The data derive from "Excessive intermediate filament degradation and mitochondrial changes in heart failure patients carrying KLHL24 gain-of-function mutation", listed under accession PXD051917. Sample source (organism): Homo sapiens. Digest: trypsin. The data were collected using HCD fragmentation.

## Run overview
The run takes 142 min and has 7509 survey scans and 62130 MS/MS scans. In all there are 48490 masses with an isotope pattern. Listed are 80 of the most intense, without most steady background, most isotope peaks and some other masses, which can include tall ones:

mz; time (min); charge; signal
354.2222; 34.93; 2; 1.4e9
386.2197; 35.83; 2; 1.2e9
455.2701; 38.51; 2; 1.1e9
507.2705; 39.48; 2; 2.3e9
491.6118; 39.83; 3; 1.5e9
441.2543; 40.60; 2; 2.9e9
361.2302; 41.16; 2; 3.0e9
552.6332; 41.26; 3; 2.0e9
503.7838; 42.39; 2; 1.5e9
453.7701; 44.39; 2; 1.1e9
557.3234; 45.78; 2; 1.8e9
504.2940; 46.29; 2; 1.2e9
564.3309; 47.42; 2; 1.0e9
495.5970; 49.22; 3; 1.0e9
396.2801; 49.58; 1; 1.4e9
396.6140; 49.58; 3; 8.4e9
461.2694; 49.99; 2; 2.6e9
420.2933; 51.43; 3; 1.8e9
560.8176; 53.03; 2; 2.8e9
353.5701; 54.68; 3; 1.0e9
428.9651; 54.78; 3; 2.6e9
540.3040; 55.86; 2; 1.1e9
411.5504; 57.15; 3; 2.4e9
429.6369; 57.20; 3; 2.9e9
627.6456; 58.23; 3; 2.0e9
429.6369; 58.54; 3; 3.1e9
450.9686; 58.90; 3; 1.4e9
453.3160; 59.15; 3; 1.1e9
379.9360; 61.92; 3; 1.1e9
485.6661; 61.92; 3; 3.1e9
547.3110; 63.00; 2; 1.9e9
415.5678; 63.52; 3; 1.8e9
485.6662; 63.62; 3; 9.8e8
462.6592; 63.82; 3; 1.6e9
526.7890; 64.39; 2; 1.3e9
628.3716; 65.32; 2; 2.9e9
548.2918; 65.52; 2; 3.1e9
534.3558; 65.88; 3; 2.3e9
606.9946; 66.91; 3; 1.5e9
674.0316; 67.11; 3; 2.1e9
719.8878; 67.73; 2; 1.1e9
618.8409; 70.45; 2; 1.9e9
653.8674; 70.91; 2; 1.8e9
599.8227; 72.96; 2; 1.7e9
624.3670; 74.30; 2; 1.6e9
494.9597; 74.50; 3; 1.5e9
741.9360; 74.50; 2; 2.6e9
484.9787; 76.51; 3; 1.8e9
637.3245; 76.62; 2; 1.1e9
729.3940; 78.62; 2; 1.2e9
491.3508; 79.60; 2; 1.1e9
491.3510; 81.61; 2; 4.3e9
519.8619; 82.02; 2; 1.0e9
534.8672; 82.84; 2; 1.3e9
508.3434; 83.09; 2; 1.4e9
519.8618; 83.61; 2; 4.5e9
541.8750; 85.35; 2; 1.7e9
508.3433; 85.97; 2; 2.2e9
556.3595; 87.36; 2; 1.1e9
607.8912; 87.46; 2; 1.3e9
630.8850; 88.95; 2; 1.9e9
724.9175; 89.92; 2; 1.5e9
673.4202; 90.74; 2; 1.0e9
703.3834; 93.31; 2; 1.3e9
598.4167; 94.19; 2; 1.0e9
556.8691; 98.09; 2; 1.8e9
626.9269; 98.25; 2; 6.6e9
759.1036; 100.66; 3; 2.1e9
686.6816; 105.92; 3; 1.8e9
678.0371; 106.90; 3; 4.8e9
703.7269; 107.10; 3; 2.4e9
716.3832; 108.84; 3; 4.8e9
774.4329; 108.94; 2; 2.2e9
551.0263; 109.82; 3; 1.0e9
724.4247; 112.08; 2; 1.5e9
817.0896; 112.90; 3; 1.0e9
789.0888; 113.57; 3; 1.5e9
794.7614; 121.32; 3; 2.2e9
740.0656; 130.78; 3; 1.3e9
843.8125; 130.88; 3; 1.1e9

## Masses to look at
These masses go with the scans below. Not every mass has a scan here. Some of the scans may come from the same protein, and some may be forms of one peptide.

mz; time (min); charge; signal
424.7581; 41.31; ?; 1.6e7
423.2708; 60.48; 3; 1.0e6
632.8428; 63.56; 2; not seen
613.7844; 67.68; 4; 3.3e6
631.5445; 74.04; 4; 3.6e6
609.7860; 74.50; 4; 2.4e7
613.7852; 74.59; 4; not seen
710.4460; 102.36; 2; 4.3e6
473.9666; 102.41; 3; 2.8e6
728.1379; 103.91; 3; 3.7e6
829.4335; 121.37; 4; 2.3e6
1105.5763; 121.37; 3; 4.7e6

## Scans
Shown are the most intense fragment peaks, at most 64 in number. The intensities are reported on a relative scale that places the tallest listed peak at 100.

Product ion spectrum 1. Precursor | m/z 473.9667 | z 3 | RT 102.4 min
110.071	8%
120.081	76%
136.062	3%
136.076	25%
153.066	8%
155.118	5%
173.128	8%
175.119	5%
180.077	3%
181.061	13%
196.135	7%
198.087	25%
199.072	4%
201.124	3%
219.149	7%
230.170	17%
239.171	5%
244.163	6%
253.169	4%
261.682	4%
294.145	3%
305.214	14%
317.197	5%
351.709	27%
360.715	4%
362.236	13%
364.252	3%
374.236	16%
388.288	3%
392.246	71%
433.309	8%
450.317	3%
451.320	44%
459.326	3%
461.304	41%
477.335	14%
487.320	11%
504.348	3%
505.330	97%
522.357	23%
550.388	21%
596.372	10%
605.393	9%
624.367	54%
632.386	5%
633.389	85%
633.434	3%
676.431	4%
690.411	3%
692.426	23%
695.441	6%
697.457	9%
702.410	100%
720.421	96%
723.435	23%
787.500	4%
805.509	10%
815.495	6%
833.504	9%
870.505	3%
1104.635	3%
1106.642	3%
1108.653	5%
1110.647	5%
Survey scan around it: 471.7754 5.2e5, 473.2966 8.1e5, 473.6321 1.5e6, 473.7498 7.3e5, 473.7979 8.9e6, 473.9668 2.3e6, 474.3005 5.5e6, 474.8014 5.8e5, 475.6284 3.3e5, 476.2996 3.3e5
What it could be: {"(+304.21)-GVYVFVK(+304.21)": 0.99}
Protein: MICOS complex subunit MIC27 (APOOL, Q6UXV4)
Annotation:
120.081 → immonium F
136.076 → immonium Y
305.214 → tag ion
362.236 → b1
433.309 → a2
451.320 → y1
461.304 → b2
550.388 → y2
596.372 → a3
624.367 → b3
695.441 → a4
697.457 → y3
723.435 → b4
870.505 → b5

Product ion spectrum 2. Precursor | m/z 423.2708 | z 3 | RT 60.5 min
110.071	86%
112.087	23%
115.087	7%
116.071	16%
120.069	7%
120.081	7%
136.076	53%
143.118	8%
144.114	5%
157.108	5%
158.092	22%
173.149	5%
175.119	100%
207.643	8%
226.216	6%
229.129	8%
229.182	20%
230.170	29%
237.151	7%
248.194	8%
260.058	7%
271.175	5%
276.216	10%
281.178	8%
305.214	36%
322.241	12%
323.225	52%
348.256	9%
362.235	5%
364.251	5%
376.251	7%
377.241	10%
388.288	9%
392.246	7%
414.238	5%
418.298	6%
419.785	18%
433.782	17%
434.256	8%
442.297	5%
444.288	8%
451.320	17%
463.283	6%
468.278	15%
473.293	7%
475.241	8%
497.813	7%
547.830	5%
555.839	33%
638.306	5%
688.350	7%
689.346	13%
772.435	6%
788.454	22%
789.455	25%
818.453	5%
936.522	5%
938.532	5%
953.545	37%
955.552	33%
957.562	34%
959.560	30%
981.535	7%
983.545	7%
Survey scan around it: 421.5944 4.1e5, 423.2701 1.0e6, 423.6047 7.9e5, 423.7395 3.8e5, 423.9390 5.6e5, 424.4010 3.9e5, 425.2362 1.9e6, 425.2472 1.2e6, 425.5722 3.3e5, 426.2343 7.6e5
What it could be: unassigned

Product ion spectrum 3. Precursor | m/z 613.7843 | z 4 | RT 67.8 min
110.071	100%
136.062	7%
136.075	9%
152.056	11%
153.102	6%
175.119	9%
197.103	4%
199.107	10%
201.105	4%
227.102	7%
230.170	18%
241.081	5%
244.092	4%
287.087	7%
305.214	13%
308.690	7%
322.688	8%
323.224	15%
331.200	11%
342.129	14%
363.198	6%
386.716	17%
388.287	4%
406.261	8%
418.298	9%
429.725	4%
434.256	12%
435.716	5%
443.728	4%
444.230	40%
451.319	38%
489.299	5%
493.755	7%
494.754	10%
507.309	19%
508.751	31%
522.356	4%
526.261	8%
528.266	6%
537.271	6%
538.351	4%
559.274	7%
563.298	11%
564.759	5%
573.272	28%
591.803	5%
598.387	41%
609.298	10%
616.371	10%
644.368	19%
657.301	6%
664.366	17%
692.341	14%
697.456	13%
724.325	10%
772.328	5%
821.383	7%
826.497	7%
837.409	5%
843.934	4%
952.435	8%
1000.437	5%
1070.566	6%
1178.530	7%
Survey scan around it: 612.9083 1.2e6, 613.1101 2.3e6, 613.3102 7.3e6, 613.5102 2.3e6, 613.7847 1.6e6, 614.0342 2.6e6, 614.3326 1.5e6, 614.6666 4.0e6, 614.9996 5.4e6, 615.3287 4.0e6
What it could be: {"(+304.21)-LMDHGQSH(+15.99)PEDIDMYSTR": 0.65, "(+304.21)-LMDHGQSHP(+15.99)EDIDMYSTR": 0.25, "(+304.21)-LMDHGQSHPEDIDM(+15.99)YSTR": 0.05}
Localization is not certain.
Protein: MICOS complex subunit MIC27 (APOOL, Q6UXV4)
Annotation, assuming the first:
110.071 → immonium H
136.075 → immonium Y
175.119 → y1
305.214 → tag ion
342.129 → int. PED
363.198 → y3
418.298 → b1
429.725 → b5(2+)
493.755 → b6(2+)
526.261 → y4
528.266 → b7-H2O(2+)
537.271 → b7(2+)
657.301 → y5
664.366 → b3
772.328 → y6
1000.437 → y8
Probably co-isolated: (+304.21)-TTHQDEEVFK(+304.21) [z=3] - y1 451.319, b2 507.309, y2 598.387, b3 644.368, y3 697.456, y4 826.497, y6 1070.566

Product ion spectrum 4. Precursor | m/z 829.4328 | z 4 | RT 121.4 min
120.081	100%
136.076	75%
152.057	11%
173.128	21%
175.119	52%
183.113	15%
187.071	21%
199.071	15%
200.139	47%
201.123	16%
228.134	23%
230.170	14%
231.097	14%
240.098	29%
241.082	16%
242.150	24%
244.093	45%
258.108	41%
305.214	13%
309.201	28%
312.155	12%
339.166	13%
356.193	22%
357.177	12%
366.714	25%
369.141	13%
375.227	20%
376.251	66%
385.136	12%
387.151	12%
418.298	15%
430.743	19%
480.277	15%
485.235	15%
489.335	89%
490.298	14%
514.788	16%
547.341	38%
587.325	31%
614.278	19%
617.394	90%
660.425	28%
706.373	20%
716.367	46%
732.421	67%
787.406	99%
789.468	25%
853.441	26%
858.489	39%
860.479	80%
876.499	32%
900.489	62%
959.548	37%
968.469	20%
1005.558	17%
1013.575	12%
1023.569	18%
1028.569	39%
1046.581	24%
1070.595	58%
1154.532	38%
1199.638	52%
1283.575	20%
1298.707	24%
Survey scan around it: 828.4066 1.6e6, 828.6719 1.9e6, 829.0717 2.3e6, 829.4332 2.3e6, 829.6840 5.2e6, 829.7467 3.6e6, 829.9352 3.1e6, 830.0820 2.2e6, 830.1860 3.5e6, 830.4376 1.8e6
What it could be: {"(+304.21)-ALQDQVSIQSADAQEQVEGLLAENNALR": 0.99}
Protein: GRIP1-associated protein 1 (GRIPAP1, Q4V328)
Annotation:
173.128 → int. SI-CO
175.119 → y1
183.113 → int. SI-H2O
187.071 → int. AD
200.139 → int. QV-CO
201.123 → int. SI
228.134 → int. QV
240.098 → int. QE-H2O
242.150 → int. LQ
244.093 → int. QD
258.108 → int. QE
305.214 → tag ion
357.177 → int. LQD
376.251 → b1
485.235 → int. LQDQ
489.335 → b2
587.325 → y5
617.394 → b3
716.367 → y6
732.421 → b4
787.406 → y7
860.479 → b5
900.489 → y8
959.548 → b6
1013.575 → y9
1028.569 → b7-H2O
1046.581 → b7
1070.595 → y10
1199.638 → y11
1298.707 → y12

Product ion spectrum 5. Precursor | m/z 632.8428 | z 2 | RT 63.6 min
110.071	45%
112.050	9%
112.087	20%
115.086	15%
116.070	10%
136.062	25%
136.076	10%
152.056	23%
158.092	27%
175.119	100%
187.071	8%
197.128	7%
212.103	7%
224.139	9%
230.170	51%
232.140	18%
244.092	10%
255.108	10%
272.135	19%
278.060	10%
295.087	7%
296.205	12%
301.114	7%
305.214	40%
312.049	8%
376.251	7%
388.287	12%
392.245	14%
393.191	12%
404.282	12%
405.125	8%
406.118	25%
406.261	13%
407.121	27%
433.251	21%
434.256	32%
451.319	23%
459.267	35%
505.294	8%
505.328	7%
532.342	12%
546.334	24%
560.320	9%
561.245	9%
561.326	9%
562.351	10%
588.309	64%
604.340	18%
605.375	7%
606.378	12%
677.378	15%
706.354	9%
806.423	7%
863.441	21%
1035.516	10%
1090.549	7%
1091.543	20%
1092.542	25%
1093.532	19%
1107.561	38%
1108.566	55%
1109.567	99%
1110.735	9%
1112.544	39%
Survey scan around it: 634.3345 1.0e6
What it could be: {"(+304.21)-SLGDEGLNR": 0.99}
Protein: 1-phosphatidylinositol 4,5-bisphosphate phosphodiesterase beta-3 (PLCB3, Q01970)
Annotation:
112.087 → immonium R-NH3
158.092 → y1-NH3
175.119 → y1
272.135 → y2-NH3
305.214 → tag ion
392.245 → b1
459.267 → y4
505.328 → b2
562.351 → b3
588.309 → y5
677.378 → b4
806.423 → b5
863.441 → b6

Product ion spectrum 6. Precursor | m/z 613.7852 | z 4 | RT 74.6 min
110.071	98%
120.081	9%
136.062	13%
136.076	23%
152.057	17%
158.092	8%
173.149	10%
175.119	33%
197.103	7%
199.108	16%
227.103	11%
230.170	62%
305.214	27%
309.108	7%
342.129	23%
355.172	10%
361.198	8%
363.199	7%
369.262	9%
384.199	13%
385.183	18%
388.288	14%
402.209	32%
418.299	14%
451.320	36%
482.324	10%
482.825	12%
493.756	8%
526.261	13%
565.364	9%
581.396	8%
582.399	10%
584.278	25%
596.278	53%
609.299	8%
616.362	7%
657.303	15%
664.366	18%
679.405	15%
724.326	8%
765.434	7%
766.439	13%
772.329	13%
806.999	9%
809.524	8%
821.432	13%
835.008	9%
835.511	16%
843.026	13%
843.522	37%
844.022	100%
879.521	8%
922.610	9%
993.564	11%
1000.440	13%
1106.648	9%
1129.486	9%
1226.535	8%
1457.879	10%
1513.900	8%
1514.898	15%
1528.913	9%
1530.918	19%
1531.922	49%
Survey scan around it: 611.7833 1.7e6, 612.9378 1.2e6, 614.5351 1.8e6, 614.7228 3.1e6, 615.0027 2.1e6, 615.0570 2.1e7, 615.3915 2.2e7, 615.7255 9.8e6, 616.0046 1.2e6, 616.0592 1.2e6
What it could be: {"(+304.21)-LM(+15.99)DHGQSHPEDIDMYSTR": 0.55, "(+304.21)-LMDHGQSH(+15.99)PEDIDMYSTR": 0.40}
Localization is not certain.
Protein: MICOS complex subunit MIC27 (APOOL, Q6UXV4)
Annotation, assuming the first:
110.071 → immonium H
136.076 → immonium Y
158.092 → y1-NH3
175.119 → y1
305.214 → tag ion
342.129 → int. PED
363.199 → y3
418.299 → b1
526.261 → y4
616.362 → b3-CH4SO
657.303 → y5
772.329 → y6
1000.440 → y8
1129.486 → y9
1226.535 → y10

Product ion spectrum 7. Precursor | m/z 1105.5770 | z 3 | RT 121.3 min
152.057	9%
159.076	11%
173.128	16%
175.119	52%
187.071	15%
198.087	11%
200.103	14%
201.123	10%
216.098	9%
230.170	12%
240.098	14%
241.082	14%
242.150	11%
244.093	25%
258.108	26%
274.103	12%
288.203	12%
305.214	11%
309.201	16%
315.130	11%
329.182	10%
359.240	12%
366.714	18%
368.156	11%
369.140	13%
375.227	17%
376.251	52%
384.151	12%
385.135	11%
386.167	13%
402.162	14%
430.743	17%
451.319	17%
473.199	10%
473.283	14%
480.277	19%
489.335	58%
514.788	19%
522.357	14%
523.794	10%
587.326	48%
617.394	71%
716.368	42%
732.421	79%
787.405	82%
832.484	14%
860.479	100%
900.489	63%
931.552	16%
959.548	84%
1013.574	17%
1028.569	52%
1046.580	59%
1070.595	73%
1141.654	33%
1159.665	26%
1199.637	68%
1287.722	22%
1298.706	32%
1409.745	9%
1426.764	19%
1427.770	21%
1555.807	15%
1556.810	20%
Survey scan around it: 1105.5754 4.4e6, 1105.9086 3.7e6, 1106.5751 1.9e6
The same neutral mass as scan 4, in a different charge state and at about the same time. Recurring here: that scan's y5, y6, y7, y8, y9, y10, y11 and y12.
What it could be: {"(+304.21)-ALQDQVSIQSADAQEQVEGLLAENNALR": 0.99}
Protein: GRIP1-associated protein 1 (GRIPAP1, Q4V328)
Annotation:
159.076 → int. SA
173.128 → int. SI-CO
175.119 → y1
187.071 → int. AD
198.087 → int. QS-H2O
200.103 → int. AQ
201.123 → int. SI
216.098 → int. QS
240.098 → int. QE-H2O
242.150 → int. LQ
244.093 → int. QD
258.108 → int. QE
274.103 → int. SAD
288.203 → y2
305.214 → tag ion
315.130 → int. DAQ
329.182 → int. SIQ
359.240 → y3
368.156 → int. QEQ-H2O
376.251 → b1
386.167 → int. QEQ
402.162 → int. QSAD
473.283 → y4
489.335 → b2
587.326 → y5
617.394 → b3
716.368 → y6
732.421 → b4
787.405 → y7
832.484 → a5
860.479 → b5
900.489 → y8
931.552 → a6
959.548 → b6
1013.574 → y9
1028.569 → b7-H2O
1046.580 → b7
1070.595 → y10
1141.654 → b8-H2O
1159.665 → b8
1199.637 → y11
1287.722 → b9
1298.706 → y12
1409.745 → y13-NH3
1426.764 → y13
1427.770 → b11-H2O
1555.807 → y14
1556.810 → y14 iso1

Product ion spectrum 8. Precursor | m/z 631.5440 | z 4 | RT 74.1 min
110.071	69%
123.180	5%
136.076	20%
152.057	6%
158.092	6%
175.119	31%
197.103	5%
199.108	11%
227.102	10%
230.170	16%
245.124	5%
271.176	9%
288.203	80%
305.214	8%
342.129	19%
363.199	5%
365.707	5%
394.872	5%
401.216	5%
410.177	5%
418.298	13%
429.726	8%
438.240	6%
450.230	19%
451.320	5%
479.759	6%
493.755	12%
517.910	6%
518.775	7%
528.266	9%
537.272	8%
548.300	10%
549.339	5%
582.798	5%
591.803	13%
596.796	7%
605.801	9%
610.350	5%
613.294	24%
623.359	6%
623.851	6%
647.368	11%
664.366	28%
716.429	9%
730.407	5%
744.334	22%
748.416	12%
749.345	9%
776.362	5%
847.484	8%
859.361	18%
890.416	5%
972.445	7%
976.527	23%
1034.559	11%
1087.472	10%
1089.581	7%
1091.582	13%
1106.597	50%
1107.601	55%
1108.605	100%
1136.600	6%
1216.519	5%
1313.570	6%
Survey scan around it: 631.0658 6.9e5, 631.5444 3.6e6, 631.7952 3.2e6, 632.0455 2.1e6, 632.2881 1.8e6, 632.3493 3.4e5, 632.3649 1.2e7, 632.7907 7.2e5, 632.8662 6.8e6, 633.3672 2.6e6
What it could be: {"(+304.21)-LMDHGQSHPEDIDMYSTRS": 0.99}
Protein: MICOS complex subunit MIC27 (APOOL, Q6UXV4)
Annotation:
110.071 → immonium H
136.076 → immonium Y
245.124 → y2-NH3
305.214 → tag ion
342.129 → int. PED
363.199 → y3
401.216 → b4(2+)
410.177 → int. HGQS
418.298 → b1
429.726 → b5(2+)
450.230 → y4
493.755 → b6(2+)
517.910 → b11(3+)
528.266 → b7-H2O(2+)
537.272 → b7(2+)
549.339 → b2
596.796 → b8-H2O(2+)
605.801 → b8(2+)
613.294 → y5
664.366 → b3
744.334 → y6
776.362 → b11(2+)
859.361 → y7
890.416 → b13(2+)
972.445 → y8
1087.472 → y9
1216.519 → y10
1313.570 → y11
Probably co-isolated: (+304.21)-NEVTVELR [z=2] - y1 175.119, y2 288.203, b2 548.300, b3 647.368, y6 716.429, b4 748.416, b5 847.484, b6 976.527

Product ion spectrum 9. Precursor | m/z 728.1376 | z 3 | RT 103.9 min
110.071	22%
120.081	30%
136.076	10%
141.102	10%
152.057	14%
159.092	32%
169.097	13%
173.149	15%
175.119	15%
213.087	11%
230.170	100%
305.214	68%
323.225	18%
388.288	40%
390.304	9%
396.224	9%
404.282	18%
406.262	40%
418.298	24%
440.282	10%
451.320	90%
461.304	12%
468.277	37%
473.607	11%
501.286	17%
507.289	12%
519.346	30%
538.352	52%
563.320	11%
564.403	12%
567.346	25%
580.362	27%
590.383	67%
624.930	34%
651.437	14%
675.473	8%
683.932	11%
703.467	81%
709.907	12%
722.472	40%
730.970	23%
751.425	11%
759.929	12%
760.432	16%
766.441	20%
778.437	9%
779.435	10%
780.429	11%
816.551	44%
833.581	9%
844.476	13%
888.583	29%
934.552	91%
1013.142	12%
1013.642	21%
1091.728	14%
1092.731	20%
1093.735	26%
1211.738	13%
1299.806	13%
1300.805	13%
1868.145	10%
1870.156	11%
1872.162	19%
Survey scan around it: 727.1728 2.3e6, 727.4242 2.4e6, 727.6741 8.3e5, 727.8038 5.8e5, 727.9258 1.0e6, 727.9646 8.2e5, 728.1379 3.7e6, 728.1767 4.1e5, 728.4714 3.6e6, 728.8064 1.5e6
What it could be: {"(+304.21)-TLALIK(+304.21)PDAISK(+304.21)": 0.99}
Protein: Nucleoside diphosphate kinase homolog 7 (NME7, Q9Y5B8)
Annotation:
305.214 → tag ion
406.262 → b1
451.320 → y1
519.346 → b2
538.352 → y2
590.383 → b3
624.930 → b6(2+)
651.437 → y3
675.473 → a4
683.932 → y7(2+)
703.467 → b4
722.472 → y4
730.970 → b8(2+)
816.551 → b5
934.552 → y6

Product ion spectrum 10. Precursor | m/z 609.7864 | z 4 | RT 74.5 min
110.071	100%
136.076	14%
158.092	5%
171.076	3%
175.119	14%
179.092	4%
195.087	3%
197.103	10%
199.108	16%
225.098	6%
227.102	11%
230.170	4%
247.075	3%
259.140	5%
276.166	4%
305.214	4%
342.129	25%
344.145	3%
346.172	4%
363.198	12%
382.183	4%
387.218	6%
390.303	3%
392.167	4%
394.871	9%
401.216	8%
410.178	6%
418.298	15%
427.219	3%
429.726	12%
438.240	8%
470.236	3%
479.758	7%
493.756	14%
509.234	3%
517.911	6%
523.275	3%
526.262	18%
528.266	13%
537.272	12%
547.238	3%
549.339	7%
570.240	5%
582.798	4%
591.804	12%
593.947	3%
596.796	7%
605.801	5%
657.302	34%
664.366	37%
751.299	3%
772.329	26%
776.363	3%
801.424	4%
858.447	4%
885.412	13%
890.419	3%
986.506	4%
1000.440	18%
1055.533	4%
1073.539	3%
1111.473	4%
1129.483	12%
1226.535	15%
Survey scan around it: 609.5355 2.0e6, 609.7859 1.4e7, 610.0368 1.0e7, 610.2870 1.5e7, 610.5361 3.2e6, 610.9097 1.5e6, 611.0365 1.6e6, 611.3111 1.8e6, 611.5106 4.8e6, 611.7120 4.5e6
Compared with scan 8, this peptide measures about 87.03 Da lighter. The peaks in common include scan 8's b4(2+), b5(2+), b6(2+), b7(2+), b8(2+), b11(2+), b11(3+) and b13(2+). Shifted by that mass: scan 8's y3 to 276.166 (y2 here), y4 to 363.198 (y3 here), y5 to 526.262 (y4 here), y6 to 657.302 (y5 here), y7 to 772.329 (y6 here).
What it could be: {"(+304.21)-LMDHGQSHPEDIDMYSTR": 0.99}
Protein: MICOS complex subunit MIC27 (APOOL, Q6UXV4)
Annotation:
110.071 → immonium H
136.076 → immonium Y
158.092 → y1-NH3
175.119 → y1
195.087 → int. HG
197.103 → int. SH-CO
199.108 → int. PE-CO
225.098 → int. SH
227.102 → int. PE
247.075 → int. MD
259.140 → y2-NH3
276.166 → y2
305.214 → tag ion
342.129 → int. PED
344.145 → int. DID
346.172 → y3-NH3
363.198 → y3
390.303 → a1
401.216 → b4(2+)
410.178 → int. HGQS
418.298 → b1
429.726 → b5(2+)
493.756 → b6(2+)
509.234 → y4-NH3
517.911 → b11(3+)
526.262 → y4
528.266 → b7-H2O(2+)
537.272 → b7(2+)
549.339 → b2
570.240 → int. PEDID
593.947 → b13(3+)
596.796 → b8-H2O(2+)
605.801 → b8(2+)
657.302 → y5
664.366 → b3
772.329 → y6
776.363 → b11(2+)
801.424 → b4
858.447 → b5
885.412 → y7
890.419 → b13(2+)
986.506 → b6
1000.440 → y8
1055.533 → b7-H2O
1073.539 → b7
1111.473 → y9-H2O
1129.483 → y9
1226.535 → y10

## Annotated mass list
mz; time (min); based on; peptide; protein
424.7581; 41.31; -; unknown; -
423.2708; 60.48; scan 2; unknown; -
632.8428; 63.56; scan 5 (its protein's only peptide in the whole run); (+304.21)-SLGDEGLNR; PLCB3 (rests on one peptide)
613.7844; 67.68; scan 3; (+304.21)-LMDHGQSH(+15.99)PEDIDMYSTR (site uncertain); APOOL
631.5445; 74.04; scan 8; (+304.21)-LMDHGQSHPEDIDMYSTRS; APOOL
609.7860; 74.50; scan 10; (+304.21)-LMDHGQSHPEDIDMYSTR; APOOL
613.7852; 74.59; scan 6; (+304.21)-LM(+15.99)DHGQSHPEDIDMYSTR (site uncertain); APOOL
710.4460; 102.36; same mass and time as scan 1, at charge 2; (+304.21)-GVYVFVK(+304.21); APOOL
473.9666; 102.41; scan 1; (+304.21)-GVYVFVK(+304.21); APOOL
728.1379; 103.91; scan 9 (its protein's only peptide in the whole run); (+304.21)-TLALIK(+304.21)PDAISK(+304.21); NME7 (rests on one peptide)
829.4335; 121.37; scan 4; (+304.21)-ALQDQVSIQSADAQEQVEGLLAENNALR; GRIPAP1
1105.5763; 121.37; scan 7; (+304.21)-ALQDQVSIQSADAQEQVEGLLAENNALR; GRIPAP1

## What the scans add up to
- Scans 1, 3, 6, 8 and 10: 3 peptides of MICOS complex subunit MIC27 (APOOL, Q6UXV4). These scans cover residues 81-87 and 250-268 of its 268 residues.